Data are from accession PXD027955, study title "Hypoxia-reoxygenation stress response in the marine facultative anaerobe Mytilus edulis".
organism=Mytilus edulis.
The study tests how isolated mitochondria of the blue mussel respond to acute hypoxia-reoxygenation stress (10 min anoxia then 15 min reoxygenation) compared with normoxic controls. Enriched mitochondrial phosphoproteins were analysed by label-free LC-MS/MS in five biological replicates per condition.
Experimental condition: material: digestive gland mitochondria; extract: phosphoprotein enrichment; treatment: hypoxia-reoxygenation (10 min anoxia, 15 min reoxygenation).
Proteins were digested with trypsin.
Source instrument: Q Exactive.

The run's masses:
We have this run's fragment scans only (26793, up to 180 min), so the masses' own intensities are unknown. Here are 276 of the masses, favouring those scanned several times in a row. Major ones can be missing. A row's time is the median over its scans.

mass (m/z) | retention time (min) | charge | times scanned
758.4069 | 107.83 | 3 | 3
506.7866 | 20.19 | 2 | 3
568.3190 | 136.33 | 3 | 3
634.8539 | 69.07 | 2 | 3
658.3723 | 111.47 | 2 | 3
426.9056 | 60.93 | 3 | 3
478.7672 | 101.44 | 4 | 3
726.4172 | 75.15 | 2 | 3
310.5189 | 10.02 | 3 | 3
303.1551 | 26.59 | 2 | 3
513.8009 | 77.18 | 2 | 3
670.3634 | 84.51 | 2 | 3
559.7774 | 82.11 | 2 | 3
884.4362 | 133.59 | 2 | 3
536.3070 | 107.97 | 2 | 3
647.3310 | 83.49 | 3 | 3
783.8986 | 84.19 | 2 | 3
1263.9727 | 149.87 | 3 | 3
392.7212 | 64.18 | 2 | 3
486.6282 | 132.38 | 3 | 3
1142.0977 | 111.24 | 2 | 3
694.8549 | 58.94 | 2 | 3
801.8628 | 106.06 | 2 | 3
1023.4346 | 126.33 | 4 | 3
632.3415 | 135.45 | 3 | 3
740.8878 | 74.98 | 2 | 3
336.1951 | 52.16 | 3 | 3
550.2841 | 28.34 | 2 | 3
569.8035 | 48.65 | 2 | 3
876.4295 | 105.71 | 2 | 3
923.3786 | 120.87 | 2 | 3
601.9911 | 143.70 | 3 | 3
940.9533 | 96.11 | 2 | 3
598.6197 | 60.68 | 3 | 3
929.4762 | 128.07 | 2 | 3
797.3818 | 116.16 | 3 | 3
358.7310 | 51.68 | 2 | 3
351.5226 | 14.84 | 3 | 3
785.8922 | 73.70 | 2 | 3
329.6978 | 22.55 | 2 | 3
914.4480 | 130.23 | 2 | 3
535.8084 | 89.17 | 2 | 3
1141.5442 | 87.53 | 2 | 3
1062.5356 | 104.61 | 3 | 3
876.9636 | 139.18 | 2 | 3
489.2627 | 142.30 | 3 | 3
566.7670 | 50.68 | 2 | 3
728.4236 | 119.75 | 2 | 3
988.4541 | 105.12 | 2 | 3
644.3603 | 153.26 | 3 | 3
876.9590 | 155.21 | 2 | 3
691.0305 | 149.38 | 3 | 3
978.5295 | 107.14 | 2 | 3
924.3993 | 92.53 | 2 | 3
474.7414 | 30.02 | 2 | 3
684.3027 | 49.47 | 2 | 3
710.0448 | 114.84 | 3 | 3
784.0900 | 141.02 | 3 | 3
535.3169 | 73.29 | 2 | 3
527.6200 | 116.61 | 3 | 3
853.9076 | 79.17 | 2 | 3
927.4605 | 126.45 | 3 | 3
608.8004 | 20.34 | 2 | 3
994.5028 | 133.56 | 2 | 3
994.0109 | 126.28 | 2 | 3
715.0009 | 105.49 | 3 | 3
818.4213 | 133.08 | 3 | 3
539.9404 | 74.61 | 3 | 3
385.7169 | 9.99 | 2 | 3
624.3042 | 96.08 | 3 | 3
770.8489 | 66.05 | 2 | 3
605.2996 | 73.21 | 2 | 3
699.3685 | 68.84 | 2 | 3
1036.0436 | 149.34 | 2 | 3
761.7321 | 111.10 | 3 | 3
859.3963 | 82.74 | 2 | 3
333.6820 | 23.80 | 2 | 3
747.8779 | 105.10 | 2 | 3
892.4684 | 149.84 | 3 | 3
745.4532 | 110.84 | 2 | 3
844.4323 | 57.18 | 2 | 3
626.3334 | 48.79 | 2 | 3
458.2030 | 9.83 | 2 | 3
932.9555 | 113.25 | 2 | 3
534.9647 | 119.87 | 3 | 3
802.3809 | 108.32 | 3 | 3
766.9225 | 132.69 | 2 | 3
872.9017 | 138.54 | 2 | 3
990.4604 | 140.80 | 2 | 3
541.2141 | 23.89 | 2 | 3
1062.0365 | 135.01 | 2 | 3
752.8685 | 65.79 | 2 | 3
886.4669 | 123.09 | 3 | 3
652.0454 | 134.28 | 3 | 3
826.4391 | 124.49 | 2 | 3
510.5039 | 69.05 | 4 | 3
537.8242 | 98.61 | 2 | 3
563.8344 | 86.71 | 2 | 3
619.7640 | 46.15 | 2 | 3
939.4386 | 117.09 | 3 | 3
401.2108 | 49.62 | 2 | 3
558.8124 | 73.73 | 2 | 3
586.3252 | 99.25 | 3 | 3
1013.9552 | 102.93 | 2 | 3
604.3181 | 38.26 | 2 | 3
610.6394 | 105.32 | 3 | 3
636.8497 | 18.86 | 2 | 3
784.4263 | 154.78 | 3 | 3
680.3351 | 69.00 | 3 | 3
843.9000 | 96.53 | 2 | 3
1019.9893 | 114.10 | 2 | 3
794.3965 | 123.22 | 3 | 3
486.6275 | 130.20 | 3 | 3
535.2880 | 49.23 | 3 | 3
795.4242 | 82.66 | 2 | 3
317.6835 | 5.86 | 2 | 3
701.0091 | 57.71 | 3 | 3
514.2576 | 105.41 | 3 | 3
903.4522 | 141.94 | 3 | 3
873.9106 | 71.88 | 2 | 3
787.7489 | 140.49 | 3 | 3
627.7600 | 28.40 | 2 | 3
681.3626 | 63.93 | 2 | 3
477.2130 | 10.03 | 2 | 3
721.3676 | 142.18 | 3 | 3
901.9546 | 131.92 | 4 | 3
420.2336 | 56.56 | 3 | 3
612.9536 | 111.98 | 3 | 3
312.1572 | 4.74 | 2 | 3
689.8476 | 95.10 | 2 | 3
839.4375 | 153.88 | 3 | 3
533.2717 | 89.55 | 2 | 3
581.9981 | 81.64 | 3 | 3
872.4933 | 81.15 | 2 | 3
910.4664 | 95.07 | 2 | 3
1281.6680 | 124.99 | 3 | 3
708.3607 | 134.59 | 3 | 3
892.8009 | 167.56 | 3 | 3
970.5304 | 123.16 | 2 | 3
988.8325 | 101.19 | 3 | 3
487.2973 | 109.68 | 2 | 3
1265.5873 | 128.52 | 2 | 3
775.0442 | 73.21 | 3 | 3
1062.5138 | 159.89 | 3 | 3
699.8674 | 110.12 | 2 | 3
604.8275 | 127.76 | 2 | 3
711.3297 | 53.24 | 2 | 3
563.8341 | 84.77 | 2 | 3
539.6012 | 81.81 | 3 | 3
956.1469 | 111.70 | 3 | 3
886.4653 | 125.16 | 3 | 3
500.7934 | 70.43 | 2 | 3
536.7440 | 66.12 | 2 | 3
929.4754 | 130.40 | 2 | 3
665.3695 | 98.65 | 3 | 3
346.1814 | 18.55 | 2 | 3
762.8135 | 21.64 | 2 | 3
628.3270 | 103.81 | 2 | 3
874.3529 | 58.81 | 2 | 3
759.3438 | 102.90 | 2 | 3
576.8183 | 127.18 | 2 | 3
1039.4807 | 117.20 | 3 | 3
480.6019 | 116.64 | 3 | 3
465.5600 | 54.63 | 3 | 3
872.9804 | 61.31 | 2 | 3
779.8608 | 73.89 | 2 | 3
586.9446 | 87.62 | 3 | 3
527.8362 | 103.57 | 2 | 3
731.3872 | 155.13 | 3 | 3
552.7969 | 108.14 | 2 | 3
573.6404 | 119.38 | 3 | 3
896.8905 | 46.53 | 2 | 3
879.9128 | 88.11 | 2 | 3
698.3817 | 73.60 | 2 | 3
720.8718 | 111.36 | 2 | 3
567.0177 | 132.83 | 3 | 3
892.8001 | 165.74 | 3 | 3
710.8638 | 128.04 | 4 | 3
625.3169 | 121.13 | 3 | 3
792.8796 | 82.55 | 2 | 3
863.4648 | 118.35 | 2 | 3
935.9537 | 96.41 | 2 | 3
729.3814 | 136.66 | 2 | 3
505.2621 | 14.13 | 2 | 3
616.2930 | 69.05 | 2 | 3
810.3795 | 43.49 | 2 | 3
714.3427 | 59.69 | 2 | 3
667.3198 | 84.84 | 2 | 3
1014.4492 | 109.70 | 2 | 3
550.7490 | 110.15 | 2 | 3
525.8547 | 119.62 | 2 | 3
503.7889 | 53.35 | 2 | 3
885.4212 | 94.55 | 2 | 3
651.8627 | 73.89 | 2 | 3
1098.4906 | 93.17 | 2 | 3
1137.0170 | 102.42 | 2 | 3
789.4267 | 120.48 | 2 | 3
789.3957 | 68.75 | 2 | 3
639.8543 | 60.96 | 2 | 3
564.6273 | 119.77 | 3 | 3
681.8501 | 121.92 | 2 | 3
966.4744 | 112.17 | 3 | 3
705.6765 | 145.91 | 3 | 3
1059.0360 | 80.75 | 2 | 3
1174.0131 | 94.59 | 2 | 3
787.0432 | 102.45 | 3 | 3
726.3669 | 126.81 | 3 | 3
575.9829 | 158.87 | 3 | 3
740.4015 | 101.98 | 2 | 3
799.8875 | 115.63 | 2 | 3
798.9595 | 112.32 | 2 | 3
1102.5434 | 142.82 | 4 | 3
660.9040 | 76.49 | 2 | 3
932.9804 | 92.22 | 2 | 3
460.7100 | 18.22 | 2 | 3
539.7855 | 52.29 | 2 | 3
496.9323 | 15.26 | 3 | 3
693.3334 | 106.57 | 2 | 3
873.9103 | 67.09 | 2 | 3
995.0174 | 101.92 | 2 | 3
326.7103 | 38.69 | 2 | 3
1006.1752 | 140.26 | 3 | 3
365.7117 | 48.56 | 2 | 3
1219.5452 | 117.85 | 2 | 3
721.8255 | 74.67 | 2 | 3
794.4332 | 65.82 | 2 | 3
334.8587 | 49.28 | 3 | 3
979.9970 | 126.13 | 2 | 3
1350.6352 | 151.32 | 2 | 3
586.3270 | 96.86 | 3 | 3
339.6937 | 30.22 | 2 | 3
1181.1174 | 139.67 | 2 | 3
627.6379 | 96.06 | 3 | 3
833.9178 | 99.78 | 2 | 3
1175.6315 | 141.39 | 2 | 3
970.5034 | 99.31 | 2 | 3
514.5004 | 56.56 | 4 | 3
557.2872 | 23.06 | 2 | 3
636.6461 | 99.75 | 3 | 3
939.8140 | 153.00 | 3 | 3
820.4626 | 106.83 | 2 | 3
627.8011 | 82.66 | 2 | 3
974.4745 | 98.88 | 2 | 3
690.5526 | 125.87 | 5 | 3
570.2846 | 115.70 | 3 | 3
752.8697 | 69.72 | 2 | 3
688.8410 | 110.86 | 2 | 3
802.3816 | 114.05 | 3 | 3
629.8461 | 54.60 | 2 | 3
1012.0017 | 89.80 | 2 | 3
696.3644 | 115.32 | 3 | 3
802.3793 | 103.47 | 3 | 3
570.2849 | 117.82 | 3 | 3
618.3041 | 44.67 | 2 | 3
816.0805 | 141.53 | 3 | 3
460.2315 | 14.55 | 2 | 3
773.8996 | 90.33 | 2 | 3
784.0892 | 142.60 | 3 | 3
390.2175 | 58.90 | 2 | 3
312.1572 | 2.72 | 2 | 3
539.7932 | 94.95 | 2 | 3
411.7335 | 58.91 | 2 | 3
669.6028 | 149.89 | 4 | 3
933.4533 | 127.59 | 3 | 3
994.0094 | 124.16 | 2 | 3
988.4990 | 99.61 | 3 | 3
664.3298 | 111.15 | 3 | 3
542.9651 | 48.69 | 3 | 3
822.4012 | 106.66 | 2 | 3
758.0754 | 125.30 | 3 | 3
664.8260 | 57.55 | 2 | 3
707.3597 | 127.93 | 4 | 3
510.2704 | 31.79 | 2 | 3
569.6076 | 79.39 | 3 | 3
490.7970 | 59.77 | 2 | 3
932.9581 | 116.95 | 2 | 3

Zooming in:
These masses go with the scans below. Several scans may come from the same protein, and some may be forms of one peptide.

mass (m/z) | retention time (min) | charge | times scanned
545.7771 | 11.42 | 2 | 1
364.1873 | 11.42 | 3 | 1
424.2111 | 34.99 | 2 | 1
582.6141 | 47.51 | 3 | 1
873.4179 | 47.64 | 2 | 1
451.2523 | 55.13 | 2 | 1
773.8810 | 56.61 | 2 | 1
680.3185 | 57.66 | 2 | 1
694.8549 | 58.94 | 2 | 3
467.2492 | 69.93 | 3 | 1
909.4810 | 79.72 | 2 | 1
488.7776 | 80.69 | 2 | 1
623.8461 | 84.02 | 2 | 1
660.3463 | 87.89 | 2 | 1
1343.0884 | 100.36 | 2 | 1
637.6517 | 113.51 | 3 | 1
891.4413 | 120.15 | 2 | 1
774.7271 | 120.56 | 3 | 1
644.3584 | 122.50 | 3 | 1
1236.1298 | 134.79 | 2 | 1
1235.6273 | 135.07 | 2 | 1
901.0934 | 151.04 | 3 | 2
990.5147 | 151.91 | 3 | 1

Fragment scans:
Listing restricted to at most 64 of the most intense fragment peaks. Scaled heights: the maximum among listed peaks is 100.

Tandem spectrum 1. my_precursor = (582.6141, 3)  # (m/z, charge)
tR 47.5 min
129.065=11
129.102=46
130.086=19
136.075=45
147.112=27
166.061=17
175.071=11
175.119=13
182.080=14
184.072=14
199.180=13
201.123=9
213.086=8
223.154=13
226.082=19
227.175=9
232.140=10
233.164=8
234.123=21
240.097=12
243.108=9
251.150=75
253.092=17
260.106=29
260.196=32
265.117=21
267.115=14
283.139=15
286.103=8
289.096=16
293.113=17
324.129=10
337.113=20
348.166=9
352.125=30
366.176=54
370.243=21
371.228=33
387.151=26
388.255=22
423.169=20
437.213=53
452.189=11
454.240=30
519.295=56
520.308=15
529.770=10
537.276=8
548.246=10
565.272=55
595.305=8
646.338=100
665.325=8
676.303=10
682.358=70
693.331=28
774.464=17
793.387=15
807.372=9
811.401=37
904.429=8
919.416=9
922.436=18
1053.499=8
Best match: LHDAQQNQEYMQLK, confident
Protein: GOLIM4 (MEDL_21314, A0A8S3RPS2)
Ion assignments: y1-H2O at 129.102, y1-NH3 at 130.086, imm. Y at 136.075, y1 at 147.112, a2 at 223.154, int QN at 243.108, b2 at 251.150, int HD at 253.092, int MQ at 260.106, y2 at 260.196, int EY-CO at 265.117, b5++ at 283.139, int EY at 293.113, int HDA at 324.129, b3-H2O at 348.166, b3 at 366.176, y3-H2O at 370.243, y3-NH3 at 371.228, y3 at 388.255, int YMQ at 423.169, b4 at 437.213, int HDAQ at 452.189, y4 at 519.295, a5 at 537.276, b5-NH3 at 548.246, b5 at 565.272, y5-NH3 at 665.325, b6-NH3 at 676.303, y5 at 682.358, b6 at 693.331, y6-H2O at 793.387, b7 at 807.372, y6 at 811.401, y7-NH3 at 922.436, y8 at 1053.499

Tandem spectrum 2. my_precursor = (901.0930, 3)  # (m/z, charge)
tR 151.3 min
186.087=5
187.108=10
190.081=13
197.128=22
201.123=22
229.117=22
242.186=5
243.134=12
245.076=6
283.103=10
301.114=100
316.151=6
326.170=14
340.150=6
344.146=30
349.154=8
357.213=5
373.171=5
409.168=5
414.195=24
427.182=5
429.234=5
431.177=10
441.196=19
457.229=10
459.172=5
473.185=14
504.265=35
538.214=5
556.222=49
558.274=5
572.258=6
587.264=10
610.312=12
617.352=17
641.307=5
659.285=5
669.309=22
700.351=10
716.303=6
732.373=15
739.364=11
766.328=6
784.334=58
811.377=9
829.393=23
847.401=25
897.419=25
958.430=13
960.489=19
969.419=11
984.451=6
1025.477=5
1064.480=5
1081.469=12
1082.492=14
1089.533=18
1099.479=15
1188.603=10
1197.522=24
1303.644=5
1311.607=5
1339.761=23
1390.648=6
Best match: unassigned

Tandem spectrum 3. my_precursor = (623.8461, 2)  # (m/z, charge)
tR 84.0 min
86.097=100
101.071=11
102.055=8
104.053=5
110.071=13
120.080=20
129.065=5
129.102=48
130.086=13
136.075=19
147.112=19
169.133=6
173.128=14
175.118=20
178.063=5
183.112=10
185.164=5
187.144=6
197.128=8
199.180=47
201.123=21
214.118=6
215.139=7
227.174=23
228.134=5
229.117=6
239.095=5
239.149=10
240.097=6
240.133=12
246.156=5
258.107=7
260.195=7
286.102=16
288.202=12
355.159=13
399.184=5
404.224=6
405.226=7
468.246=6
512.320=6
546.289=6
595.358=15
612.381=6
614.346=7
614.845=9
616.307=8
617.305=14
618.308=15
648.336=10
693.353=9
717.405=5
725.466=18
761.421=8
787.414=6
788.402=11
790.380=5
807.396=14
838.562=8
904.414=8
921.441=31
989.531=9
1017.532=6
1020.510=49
Best match: LIVNNFEEIR, confident
Protein: Glutamate carboxypeptidase 2 (MEDL_12148, A0A8S3QRK2)
Ion assignments: imm. L/I at 86.097, imm. E at 102.055, imm. F at 120.080, y1 at 175.118, a2 at 199.180, int VN at 214.118, b2 at 227.174, y2 at 288.202, y4 at 546.289, y5 at 693.353, y6 at 807.396, y7-NH3 at 904.414, y7 at 921.441, y8 at 1020.510

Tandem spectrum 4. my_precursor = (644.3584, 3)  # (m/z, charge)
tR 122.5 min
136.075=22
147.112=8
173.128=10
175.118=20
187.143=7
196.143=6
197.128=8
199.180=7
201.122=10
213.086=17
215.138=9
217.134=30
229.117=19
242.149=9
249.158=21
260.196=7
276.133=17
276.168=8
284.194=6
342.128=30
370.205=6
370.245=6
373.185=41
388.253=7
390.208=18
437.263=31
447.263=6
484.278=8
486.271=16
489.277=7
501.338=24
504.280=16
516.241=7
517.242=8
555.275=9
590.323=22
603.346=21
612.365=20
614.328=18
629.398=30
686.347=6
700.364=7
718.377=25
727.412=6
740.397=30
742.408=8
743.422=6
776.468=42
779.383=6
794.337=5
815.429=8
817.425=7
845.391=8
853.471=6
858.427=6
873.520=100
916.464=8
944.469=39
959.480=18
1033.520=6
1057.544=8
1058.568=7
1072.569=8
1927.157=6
Best match: FKVEVPDELPFQLQIK as its M+1 isotope, confident
Protein: VWFA domain-containing protein (MEDL_12135, A0A8S3QKY7)
Ion assignments: y1 at 147.112, y2 at 260.196, b2 at 276.168, int PDE at 342.128, int QLQ at 370.205, y3-H2O at 370.245, int PFQ at 373.185, y3 at 388.253, y7++ at 437.263, b4-H2O at 486.271, y4 at 501.338, b4 at 504.280, b5 at 603.346, y5-NH3 at 612.365, int PFQLQ at 614.328, y5 at 629.398, int PFQLQI at 727.412, y6 at 776.468, b7 at 815.429, y7 at 873.520, b8 at 944.469, b9 at 1057.544

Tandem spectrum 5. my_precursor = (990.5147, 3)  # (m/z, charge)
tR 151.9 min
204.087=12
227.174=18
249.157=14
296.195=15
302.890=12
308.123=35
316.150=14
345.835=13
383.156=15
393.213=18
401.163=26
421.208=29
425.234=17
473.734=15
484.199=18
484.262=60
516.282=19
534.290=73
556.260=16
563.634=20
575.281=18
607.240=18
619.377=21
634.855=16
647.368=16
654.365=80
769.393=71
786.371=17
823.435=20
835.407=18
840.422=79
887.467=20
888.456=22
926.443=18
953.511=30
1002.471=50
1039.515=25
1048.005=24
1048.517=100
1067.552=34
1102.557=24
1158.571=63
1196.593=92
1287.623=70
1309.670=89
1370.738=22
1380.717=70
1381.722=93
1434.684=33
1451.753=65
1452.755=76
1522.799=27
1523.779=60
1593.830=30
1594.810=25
Best match: LISYGLLDPSTDTAAAAIENIADAVTHAR, confident
Protein: GBF1 (MEDL_43724, A0A8S3TAM4)
Ion assignments: b2 at 227.174, b3-H2O at 296.195, int SYG at 308.123, int DPST at 401.163, int ISYG at 421.208, y4 at 484.262, b5-H2O at 516.282, b5 at 534.290, a6 at 619.377, b6 at 647.368, y6 at 654.365, y7 at 769.393, y8 at 840.422, y9 at 953.511, y21-NH3++ at 1039.515, y10 at 1067.552, y11 at 1196.593, y12 at 1309.670, y13 at 1380.717, y13 isotope at 1381.722, y14 at 1451.753, y14 isotope at 1452.755, y15 at 1522.799, y16 at 1593.830

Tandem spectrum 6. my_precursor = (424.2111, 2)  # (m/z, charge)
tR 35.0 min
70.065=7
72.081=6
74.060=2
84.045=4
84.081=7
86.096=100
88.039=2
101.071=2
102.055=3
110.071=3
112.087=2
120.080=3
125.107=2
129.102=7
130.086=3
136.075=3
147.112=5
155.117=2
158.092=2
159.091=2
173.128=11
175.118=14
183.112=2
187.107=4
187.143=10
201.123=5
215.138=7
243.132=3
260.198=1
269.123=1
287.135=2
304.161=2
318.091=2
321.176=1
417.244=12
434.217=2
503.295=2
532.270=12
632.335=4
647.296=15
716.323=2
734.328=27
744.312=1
Best match: LSDDLER, confident
Protein: ABCB1 (MEDL_34755, A0A8S3SME4)
Ion assignments: imm. E-H2O at 84.045, imm. L/I at 86.096, imm. D at 88.039, imm. E at 102.055, imm. R-NH3 at 112.087, y1-NH3 at 158.092, a2 at 173.128, y1 at 175.118, b2-H2O at 183.112, b2 at 201.123, int LE-CO at 215.138, int LE at 243.132, y2-NH3 at 287.135, y2 at 304.161, int SDD at 318.091, y3 at 417.244, y4 at 532.270, y5 at 647.296, y6-H2O at 716.323, y6 at 734.328

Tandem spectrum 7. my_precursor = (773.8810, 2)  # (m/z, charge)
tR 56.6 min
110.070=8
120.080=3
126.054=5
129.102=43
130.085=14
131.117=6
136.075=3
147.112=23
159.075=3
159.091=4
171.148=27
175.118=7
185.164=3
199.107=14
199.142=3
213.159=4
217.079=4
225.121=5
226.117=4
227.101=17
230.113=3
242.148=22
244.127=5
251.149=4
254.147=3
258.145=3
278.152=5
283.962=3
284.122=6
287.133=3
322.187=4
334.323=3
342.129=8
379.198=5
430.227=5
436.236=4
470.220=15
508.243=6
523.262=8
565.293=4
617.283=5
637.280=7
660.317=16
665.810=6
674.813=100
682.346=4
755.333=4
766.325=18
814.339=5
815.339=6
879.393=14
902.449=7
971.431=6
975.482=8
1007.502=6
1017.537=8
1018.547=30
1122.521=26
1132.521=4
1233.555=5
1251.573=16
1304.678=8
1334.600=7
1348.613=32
Best match: VVPEDKLEEETMK, fairly confident
Protein: Enoyl-CoA hydratase domain-containing protein 3, mitochondrial (MEDL_43579, A0A8S3TPF0)
Ion assignments: y1-H2O at 129.102, y1-NH3 at 130.085, y1 at 147.112, a2 at 171.148, int PE-CO at 199.107, b2 at 199.142, int PE at 227.101, int DK at 244.127, y2 at 278.152, int PED at 342.129, y3 at 379.198, int PEDK at 470.220, y4 at 508.243, y10-H2O++ at 617.283, y5 at 637.280, y11-H2O++ at 665.810, y11++ at 674.813, y6 at 766.325, y7 at 879.393, y8 at 1007.502, y9 at 1122.521, y10-H2O at 1233.555, y10 at 1251.573, y11 at 1348.613

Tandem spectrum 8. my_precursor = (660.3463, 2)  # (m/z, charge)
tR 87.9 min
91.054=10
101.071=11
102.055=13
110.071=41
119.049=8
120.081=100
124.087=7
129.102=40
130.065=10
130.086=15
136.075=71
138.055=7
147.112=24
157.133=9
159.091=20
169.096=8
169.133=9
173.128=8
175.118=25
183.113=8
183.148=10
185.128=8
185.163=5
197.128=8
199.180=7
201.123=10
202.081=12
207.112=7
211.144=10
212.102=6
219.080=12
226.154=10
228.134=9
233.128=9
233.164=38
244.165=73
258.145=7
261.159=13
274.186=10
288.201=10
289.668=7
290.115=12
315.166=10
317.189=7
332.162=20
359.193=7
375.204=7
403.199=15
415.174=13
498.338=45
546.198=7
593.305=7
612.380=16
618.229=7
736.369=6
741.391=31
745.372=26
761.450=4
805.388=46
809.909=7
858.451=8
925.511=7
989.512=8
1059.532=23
Best match: LFSNLSLADDPK, confident
Protein: Glutamate carboxypeptidase 2 (MEDL_12148, A0A8S3QRK2)
Ion assignments: imm. F at 120.081, y1-H2O at 129.102, y1-NH3 at 130.086, y1 at 147.112, y2-H2O at 226.154, a2 at 233.164, y2 at 244.165, b2 at 261.159, int SNL at 315.166, y3 at 359.193, y7 at 745.372, y8 at 858.451, y10 at 1059.532

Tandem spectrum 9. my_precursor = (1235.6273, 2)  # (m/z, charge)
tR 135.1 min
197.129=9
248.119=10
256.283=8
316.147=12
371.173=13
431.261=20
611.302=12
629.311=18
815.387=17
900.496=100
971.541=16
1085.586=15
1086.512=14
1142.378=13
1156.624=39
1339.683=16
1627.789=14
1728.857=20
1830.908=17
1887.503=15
Best match: AELDSLLTDEQVANAPC(cam)LVLGNK, fairly confident
Protein: small monomeric GTPase (MEDL_7096, A0A8S3QDJ7)
Ion assignments: int LDS at 316.147, int PC(cam)L at 371.173, y4 at 431.261, b6-H2O at 611.302, b6 at 629.311, y8 at 900.496, y9 at 971.541, y10 at 1085.586, y11 at 1156.624, y15 at 1627.789, y16 at 1728.857

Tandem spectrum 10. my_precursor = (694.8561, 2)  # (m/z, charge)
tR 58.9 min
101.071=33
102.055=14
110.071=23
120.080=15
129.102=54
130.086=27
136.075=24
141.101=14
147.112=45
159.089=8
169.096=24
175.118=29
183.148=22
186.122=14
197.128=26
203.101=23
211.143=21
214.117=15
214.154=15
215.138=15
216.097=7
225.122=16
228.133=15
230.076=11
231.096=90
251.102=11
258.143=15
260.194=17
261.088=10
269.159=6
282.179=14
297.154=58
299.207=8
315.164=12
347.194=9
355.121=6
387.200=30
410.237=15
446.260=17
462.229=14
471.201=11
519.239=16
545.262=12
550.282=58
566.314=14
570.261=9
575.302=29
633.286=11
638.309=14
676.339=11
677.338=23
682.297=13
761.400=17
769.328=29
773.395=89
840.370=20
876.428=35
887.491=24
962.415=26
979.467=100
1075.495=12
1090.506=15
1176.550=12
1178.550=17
Best match: IPAQPISYGDAEK, confident
Protein: Glutamate carboxypeptidase 2 (MEDL_12148, A0A8S3QRK2)
Ion assignments: imm. Q at 101.071, imm. E at 102.055, y1-H2O at 129.102, y1-NH3 at 130.086, imm. Y at 136.075, y1 at 147.112, a2 at 183.148, b2 at 211.143, y2-H2O at 258.143, b3 at 282.179, int PAQ at 297.154, y3 at 347.194, b4 at 410.237, y5 at 519.239, y10-H2O++ at 545.262, int PISYGD at 633.286, y12++ at 638.309, y6 at 682.297, y7 at 769.328, y9 at 979.467, y10-NH3 at 1090.506, y11 at 1178.550

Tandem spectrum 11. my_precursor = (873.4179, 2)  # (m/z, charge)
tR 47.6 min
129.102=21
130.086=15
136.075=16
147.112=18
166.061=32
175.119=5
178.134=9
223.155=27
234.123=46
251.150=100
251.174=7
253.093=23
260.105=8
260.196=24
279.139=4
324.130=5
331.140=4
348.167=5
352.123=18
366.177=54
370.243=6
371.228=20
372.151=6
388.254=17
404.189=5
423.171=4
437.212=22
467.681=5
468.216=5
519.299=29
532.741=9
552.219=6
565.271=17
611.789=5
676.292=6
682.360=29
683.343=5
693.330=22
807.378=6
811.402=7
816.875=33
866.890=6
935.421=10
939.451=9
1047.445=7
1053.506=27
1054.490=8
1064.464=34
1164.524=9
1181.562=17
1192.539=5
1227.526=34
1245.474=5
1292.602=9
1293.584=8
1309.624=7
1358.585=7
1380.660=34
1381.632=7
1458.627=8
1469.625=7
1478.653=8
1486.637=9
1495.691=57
The same neutral mass as scan 1, at another charge and at about the same time. Shared peaks include scan 1's b7, y1, y2, y3, y4, y5, y6 and y8.
Best match: LHDAQQNQEYMQLK, confident
Protein: GOLIM4 (MEDL_21314, A0A8S3RPS2)
Ion assignments: y1-H2O at 129.102, y1-NH3 at 130.086, imm. Y at 136.075, y1 at 147.112, a2 at 223.155, b2 at 251.150, int HD at 253.093, int MQ at 260.105, y2 at 260.196, int HDA at 324.130, b3-H2O at 348.167, b3 at 366.177, y3-H2O at 370.243, y3-NH3 at 371.228, int NQE at 372.151, y3 at 388.254, b7++ at 404.189, int YMQ at 423.171, b4 at 437.212, b8++ at 468.216, y4 at 519.299, b9++ at 532.741, b5 at 565.271, b6-NH3 at 676.292, y5 at 682.360, b6 at 693.330, b7 at 807.378, y6 at 811.402, y13++ at 816.875, b8 at 935.421, y7 at 939.451, b9-NH3 at 1047.445, y8 at 1053.506, b9 at 1064.464, y9-NH3 at 1164.524, y9 at 1181.562, b10 at 1227.526, y10-NH3 at 1292.602, y10 at 1309.624, b11 at 1358.585, y11 at 1380.660, b12-NH3 at 1469.625, y12-NH3 at 1478.653, b12 at 1486.637, y12 at 1495.691

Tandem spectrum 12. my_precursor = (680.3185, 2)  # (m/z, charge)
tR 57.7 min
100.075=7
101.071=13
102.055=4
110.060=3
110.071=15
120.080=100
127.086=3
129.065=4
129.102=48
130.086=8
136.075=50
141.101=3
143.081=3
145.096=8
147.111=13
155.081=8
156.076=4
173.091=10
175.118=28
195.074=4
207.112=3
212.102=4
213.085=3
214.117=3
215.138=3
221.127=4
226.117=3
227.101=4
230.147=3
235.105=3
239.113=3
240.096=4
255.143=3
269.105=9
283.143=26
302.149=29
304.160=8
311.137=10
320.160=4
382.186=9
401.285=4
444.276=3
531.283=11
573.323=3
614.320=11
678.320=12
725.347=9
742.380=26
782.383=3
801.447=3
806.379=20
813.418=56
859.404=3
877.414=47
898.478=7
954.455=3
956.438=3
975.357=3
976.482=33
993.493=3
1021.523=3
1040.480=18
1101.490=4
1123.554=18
Best match: ATFYAQM(ox)NLER, confident
Protein: Enoyl-CoA hydratase domain-containing protein 3, mitochondrial (MEDL_43579, A0A8S3TPF0)
Ion assignments: imm. Q at 101.071, imm. E at 102.055, imm. F at 120.080, imm. Y at 136.075, a2 at 145.096, b2-H2O at 155.081, b2 at 173.091, y1 at 175.118, int YA-CO at 207.112, int YA at 235.105, int FY-CO at 283.143, b3-H2O at 302.149, y2 at 304.160, int FY at 311.137, b3 at 320.160, y4 at 531.283, y5-CH4SO at 614.320, y5 at 678.320, y6-CH4SO at 742.380, y6 at 806.379, y7-CH4SO at 813.418, y7-H2O at 859.404, y7 at 877.414, y8-CH4SO at 976.482, y8 at 1040.480, y9-CH4SO at 1123.554

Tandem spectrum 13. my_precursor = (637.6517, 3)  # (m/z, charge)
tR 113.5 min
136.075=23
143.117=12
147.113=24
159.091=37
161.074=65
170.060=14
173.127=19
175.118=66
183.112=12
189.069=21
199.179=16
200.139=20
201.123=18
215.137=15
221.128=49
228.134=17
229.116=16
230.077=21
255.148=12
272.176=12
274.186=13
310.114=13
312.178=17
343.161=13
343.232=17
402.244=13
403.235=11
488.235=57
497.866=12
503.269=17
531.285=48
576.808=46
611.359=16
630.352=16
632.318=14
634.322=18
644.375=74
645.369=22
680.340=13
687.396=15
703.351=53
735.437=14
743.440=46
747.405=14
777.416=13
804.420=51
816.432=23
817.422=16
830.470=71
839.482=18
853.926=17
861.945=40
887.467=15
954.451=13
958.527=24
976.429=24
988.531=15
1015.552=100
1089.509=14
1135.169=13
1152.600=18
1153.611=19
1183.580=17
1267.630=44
Best match: GMDNLLDHGQSVLENLR, confident
Protein: GOSR2 (MEDL_5127, A0A8S3Q6C9)
Ion assignments: a2 at 161.074, y1 at 175.118, b2 at 189.069, int NL-CO at 200.139, int LD-CO at 201.123, int NL at 228.134, int LD at 229.116, int DN at 230.077, int DHG at 310.114, int DNL at 343.161, y3 at 402.244, y4 at 531.285, y10++ at 576.808, y11++ at 634.322, y5 at 644.375, y6 at 743.440, y13++ at 747.405, y14++ at 804.420, y7 at 830.470, y15++ at 861.945, y8 at 958.527, y9 at 1015.552, y10 at 1152.600, y10 isotope at 1153.611, y11 at 1267.630

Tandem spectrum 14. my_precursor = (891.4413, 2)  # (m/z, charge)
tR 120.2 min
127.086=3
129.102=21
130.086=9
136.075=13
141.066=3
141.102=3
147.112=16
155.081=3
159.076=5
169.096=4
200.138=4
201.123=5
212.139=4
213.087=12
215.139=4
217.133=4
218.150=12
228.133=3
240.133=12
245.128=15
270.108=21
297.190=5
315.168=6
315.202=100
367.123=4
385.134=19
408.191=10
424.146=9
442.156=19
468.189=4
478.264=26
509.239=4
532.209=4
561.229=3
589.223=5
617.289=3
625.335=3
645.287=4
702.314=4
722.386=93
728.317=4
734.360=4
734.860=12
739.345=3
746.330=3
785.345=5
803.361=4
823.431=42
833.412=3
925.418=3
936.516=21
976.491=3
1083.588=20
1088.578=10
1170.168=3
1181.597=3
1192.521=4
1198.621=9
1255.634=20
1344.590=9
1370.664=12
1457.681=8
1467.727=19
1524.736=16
Best match: GTVGPDGDFLTPFYPAK, confident
Protein: Glutamate carboxypeptidase 2 (MEDL_12148, A0A8S3QRK2)
Ion assignments: int GP-CO at 127.086, y1-H2O at 129.102, y1-NH3 at 130.086, imm. Y at 136.075, b2-H2O at 141.066, int PA-CO at 141.102, y1 at 147.112, int GP at 155.081, b2 at 159.076, int PA at 169.096, y2-H2O at 200.138, y2-NH3 at 201.123, int PD at 213.087, int LT at 215.139, int PF-CO at 217.133, y2 at 218.150, b3-H2O at 240.133, int PF at 245.128, int GPD at 270.108, y3-H2O at 297.190, b4 at 315.168, y3 at 315.202, int PDGD at 385.134, int PFY at 408.191, y4 at 478.264, b6-H2O at 509.239, y5 at 625.335, int PDGDFL at 645.287, y6 at 722.386, y13++ at 734.360, y7 at 823.431, y8 at 936.516, y9 at 1083.588, y10-NH3 at 1181.597, y10 at 1198.621, y11 at 1255.634, y12 at 1370.664, y13 at 1467.727, y14 at 1524.736

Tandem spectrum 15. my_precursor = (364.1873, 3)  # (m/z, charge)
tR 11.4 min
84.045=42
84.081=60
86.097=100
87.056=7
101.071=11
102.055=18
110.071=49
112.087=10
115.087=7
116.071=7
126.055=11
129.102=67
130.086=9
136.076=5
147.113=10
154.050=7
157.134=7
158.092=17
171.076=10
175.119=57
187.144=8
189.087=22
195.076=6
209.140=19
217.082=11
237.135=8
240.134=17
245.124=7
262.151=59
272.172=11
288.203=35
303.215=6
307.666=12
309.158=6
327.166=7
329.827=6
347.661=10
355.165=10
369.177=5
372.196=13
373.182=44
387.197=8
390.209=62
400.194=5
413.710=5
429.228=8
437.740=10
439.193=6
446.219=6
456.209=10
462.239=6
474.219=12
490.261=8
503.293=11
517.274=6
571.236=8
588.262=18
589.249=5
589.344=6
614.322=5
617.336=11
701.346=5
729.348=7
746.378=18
Best match: SEKENLQSR, confident
Protein: GOLIM4 (MEDL_21314, A0A8S3RPS2)
Ion assignments: imm. E-H2O at 84.045, imm. K-NH3 at 84.081, imm. L/I at 86.097, imm. N at 87.056, imm. Q at 101.071, imm. E at 102.055, imm. R-NH3 at 112.087, y1-NH3 at 158.092, y1 at 175.119, a2 at 189.087, b2 at 217.082, y2-NH3 at 245.124, y2 at 262.151, b3-H2O at 327.166, y3-H2O at 372.196, y3-NH3 at 373.182, y3 at 390.209, y7-NH3++ at 429.228, y7++ at 437.740, b4-H2O at 456.209, b4 at 474.219, y4 at 503.293, b5-NH3 at 571.236, b5 at 588.262, y5 at 617.336, b6 at 701.346, y6-NH3 at 729.348, y6 at 746.378

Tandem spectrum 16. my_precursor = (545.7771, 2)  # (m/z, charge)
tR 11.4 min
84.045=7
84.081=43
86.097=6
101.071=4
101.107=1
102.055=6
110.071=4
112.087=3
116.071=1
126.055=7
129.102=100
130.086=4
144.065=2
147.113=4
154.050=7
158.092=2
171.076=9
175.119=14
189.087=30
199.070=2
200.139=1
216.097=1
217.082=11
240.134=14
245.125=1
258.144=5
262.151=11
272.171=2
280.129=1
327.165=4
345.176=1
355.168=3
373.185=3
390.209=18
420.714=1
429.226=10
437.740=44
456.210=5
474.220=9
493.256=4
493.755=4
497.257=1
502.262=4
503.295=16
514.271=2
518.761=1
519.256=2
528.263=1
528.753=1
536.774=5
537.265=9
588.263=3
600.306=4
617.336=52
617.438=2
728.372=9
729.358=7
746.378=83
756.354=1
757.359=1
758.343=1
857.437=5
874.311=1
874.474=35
The same neutral mass as scan 15, at another charge and at about the same time. Shared peaks include scan 15's b5, y1, y2, y3, y4, y5, y6 and y7++.
Best match: SEKENLQSR, confident
Protein: GOLIM4 (MEDL_21314, A0A8S3RPS2)
Ion assignments: imm. E-H2O at 84.045, imm. K-NH3 at 84.081, imm. L/I at 86.097, imm. Q at 101.071, imm. K at 101.107, imm. E at 102.055, imm. R-NH3 at 112.087, y1-NH3 at 158.092, y1 at 175.119, a2 at 189.087, b2-H2O at 199.070, int QS at 216.097, b2 at 217.082, int EK-H2O at 240.134, y2-NH3 at 245.125, int EK at 258.144, y2 at 262.151, b3-H2O at 327.165, b3 at 345.176, y3-NH3 at 373.185, y3 at 390.209, y7-NH3++ at 429.226, y7++ at 437.740, b4-H2O at 456.210, b4 at 474.220, y8-H2O++ at 493.256, y8-H2O++ isotope at 493.755, y8++ at 502.262, y4 at 503.295, prec-H2O++ at 536.774, prec-NH3++ at 537.265, b5 at 588.263, y5-NH3 at 600.306, y5 at 617.336, y6-H2O at 728.372, y6-NH3 at 729.358, y6 at 746.378, y7 at 874.474

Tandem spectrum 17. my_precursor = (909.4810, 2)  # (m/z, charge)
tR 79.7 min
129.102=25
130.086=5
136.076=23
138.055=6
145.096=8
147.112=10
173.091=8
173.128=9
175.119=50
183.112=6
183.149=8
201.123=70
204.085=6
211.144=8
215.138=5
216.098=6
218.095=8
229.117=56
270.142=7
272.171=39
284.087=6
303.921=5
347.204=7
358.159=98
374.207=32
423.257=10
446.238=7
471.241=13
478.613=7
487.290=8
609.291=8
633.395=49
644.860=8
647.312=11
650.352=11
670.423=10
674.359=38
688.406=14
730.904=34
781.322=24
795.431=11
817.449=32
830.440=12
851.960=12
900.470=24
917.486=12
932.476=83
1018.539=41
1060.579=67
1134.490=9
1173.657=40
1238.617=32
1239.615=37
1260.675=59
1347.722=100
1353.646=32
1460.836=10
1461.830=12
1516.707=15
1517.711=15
Best match: DLEISSLKDEVANTKR, confident
Protein: GOLIM4 (MEDL_21314, A0A8S3RPS2)
Ion assignments: y1 at 175.119, a2 at 201.123, int NT at 216.098, b2 at 229.117, b3 at 358.159, b4 at 471.241, y12++ at 674.359, y6 at 688.406, y13++ at 730.904, y14++ at 795.431, y7 at 817.449, y15++ at 851.960, prec-H2O++ at 900.470, y8 at 932.476, y9 at 1060.579, y10 at 1173.657, y11 at 1260.675, y12 at 1347.722

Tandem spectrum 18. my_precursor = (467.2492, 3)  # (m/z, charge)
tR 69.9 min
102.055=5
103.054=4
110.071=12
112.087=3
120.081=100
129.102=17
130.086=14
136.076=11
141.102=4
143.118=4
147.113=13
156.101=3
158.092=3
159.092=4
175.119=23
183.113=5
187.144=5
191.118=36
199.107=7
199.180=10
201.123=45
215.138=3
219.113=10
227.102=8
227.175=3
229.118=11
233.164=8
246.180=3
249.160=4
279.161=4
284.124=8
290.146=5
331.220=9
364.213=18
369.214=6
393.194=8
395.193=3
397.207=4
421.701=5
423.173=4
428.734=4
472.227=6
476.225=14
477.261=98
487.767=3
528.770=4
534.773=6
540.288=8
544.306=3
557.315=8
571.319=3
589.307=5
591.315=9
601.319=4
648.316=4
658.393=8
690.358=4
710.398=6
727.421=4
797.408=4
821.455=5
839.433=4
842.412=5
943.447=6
Best match: AFIDPEGLPERR, confident
Protein: Glutamate carboxypeptidase 2 (MEDL_12148, A0A8S3QRK2)
Ion assignments: imm. E at 102.055, imm. R-NH3 at 112.087, imm. F at 120.081, y1-NH3 at 158.092, y1 at 175.119, a2 at 191.118, int PE-CO at 199.107, int ID-CO at 201.123, b2 at 219.113, int PE at 227.102, int ID at 229.118, y4++ at 279.161, int PEG at 284.124, y2 at 331.220, y6++ at 364.213, int PEGL at 397.207, y7++ at 428.734, y8++ at 477.261, y9++ at 534.773, y4-NH3 at 540.288, y4 at 557.315, y10++ at 591.315, y6-NH3 at 710.398, y6 at 727.421, y7-NH3 at 839.433

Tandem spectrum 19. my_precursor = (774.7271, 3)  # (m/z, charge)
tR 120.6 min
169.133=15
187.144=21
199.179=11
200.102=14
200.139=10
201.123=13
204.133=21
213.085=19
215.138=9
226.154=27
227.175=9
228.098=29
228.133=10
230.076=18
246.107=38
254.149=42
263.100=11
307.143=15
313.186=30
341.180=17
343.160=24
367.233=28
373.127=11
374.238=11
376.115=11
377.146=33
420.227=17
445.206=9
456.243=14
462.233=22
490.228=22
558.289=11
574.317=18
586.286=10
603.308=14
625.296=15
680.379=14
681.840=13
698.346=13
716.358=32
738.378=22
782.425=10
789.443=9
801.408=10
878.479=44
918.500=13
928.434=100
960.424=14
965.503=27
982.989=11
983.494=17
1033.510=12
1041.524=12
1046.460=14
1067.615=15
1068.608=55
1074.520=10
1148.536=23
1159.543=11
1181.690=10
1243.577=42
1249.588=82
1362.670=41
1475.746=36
Best match: none found

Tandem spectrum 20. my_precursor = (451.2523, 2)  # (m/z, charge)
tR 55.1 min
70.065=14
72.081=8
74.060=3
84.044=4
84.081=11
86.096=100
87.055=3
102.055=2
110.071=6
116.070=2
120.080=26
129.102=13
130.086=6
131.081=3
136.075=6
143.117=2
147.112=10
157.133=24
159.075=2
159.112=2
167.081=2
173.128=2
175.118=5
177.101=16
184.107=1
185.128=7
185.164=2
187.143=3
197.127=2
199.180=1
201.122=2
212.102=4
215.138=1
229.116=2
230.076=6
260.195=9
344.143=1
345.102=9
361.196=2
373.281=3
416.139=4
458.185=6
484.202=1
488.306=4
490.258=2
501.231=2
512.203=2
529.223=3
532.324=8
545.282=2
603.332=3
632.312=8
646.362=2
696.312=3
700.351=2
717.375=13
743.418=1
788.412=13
Best match: LANDDLLK, confident
Protein: Glutamate carboxypeptidase 2 (MEDL_12148, A0A8S3QRK2)
Ion assignments: imm. K-NH3 at 84.081, imm. L/I at 86.096, imm. N at 87.055, y1-H2O at 129.102, y1-NH3 at 130.086, y1 at 147.112, a2 at 157.133, b2 at 185.128, int DL-CO at 201.122, int DL at 229.116, int ND at 230.076, y2 at 260.195, int DDL at 344.143, int NDD at 345.102, y3 at 373.281, int ANDD at 416.139, int NDDL at 458.185, y4 at 488.306, a5 at 501.231, b5 at 529.223, y5 at 603.332, y6-NH3 at 700.351, y6 at 717.375, y7 at 788.412

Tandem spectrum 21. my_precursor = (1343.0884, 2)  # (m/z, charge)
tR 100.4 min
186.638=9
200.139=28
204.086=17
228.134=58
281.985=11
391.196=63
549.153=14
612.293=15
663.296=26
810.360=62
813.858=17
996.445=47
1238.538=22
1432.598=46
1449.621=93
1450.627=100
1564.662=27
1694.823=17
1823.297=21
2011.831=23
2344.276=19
Best match: unidentified

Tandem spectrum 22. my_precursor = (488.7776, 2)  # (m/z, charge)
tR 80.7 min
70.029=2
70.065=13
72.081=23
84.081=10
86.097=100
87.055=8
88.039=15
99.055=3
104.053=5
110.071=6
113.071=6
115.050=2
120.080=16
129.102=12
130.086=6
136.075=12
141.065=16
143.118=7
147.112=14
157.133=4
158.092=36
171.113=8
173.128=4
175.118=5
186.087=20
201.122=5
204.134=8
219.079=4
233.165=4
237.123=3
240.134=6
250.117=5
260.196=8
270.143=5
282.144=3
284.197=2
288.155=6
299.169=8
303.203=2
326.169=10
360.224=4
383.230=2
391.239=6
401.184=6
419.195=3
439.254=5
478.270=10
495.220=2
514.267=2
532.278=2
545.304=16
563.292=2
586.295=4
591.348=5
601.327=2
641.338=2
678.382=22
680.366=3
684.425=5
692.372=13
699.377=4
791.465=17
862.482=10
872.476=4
Best match: NALSLSMLK, confident
Protein: Enoyl-CoA hydratase domain-containing protein 3, mitochondrial (MEDL_43579, A0A8S3TPF0)
Ion assignments: imm. K-NH3 at 84.081, imm. L/I at 86.097, a1 at 87.055, imm. M at 104.053, y1-H2O at 129.102, y1-NH3 at 130.086, y1 at 147.112, a2 at 158.092, int LS-CO at 173.128, b2 at 186.087, int LS at 201.122, int SM at 219.079, y2 at 260.196, int SLS-H2O at 270.143, b3-NH3 at 282.144, int SLS at 288.155, b3 at 299.169, y3 at 391.239, int SLSM at 419.195, y4 at 478.270, y5 at 591.348, y6 at 678.382, y7 at 791.465

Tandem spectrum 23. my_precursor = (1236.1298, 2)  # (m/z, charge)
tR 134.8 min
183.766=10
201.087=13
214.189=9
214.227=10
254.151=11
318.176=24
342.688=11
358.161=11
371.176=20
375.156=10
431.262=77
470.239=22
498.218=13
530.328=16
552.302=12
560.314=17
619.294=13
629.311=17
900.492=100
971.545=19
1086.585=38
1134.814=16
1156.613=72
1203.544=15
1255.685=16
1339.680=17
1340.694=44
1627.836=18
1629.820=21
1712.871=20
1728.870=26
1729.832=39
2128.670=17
Best match: AELDSLLTDEQVANAPC(cam)LVLGNK as its M+1 isotope, confident
Protein: small monomeric GTPase (MEDL_7096, A0A8S3QDJ7)
Ion assignments: b2 at 201.087, y3 at 318.176, int ELD at 358.161, int PC(cam)L at 371.176, y4 at 431.262, b5-H2O at 498.218, y5 at 530.328, b6 at 629.311, y8 at 900.492, y9 at 971.545, y11 at 1156.613, y12 at 1255.685, y15 at 1627.836, y16 at 1728.870

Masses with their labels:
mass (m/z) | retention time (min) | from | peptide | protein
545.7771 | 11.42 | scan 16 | SEKENLQSR | GOLIM4 (A0A8S3RPS2)
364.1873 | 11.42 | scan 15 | SEKENLQSR | GOLIM4 (A0A8S3RPS2)
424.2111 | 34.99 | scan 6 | LSDDLER | ABCB1 (A0A8S3SME4)
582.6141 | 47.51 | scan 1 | LHDAQQNQEYMQLK | GOLIM4 (A0A8S3RPS2)
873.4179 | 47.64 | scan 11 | LHDAQQNQEYMQLK | GOLIM4 (A0A8S3RPS2)
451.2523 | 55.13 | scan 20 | LANDDLLK | Glutamate carboxypeptidase 2 (A0A8S3QRK2)
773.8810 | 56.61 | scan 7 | VVPEDKLEEETMK | Enoyl-CoA hydratase domain-containing protein 3, mitochondrial (A0A8S3TPF0)
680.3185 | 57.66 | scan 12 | ATFYAQM(ox)NLER | Enoyl-CoA hydratase domain-containing protein 3, mitochondrial (A0A8S3TPF0)
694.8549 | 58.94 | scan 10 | IPAQPISYGDAEK | Glutamate carboxypeptidase 2 (A0A8S3QRK2)
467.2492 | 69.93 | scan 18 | AFIDPEGLPERR | Glutamate carboxypeptidase 2 (A0A8S3QRK2)
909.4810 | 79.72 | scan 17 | DLEISSLKDEVANTKR | GOLIM4 (A0A8S3RPS2)
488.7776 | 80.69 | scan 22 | NALSLSMLK | Enoyl-CoA hydratase domain-containing protein 3, mitochondrial (A0A8S3TPF0)
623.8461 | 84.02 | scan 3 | LIVNNFEEIR | Glutamate carboxypeptidase 2 (A0A8S3QRK2)
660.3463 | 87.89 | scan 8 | LFSNLSLADDPK | Glutamate carboxypeptidase 2 (A0A8S3QRK2)
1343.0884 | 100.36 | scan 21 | unlabelled | -
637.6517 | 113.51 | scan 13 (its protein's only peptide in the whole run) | GMDNLLDHGQSVLENLR | GOSR2 (A0A8S3Q6C9) (rests on one peptide)
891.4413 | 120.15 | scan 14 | GTVGPDGDFLTPFYPAK | Glutamate carboxypeptidase 2 (A0A8S3QRK2)
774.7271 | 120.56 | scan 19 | unlabelled | -
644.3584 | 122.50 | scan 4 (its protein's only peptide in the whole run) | FKVEVPDELPFQLQIK as its M+1 isotope | VWFA domain-containing protein (A0A8S3QKY7) (rests on one peptide)
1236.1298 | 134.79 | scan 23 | AELDSLLTDEQVANAPC(cam)LVLGNK as its M+1 isotope | small monomeric GTPase (A0A8S3QDJ7)
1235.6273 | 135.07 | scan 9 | AELDSLLTDEQVANAPC(cam)LVLGNK | small monomeric GTPase (A0A8S3QDJ7)
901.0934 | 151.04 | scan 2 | unlabelled | -
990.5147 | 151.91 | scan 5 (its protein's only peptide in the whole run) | LISYGLLDPSTDTAAAAIENIADAVTHAR | GBF1 (A0A8S3TAM4) (rests on one peptide)

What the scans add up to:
- Scans 1, 11, 15, 16 and 17: 3 peptides of GOLIM4 (MEDL_21314, A0A8S3RPS2). These scans cover residues 61-69, 118-131 and 135-150 of its 599 residues.
- Scans 3, 8, 10, 14, 18 and 20: 6 peptides of Glutamate carboxypeptidase 2 (MEDL_12148, A0A8S3QRK2). These scans cover residues 43-54, 312-328, 344-356, 393-402, 635-642 and 719-730 of its 795 residues.
- Scans 7, 12 and 22: 3 peptides of Enoyl-CoA hydratase domain-containing protein 3, mitochondrial (MEDL_43579, A0A8S3TPF0). These scans cover residues 55-63, 208-220 and 238-248 of its 1520 residues.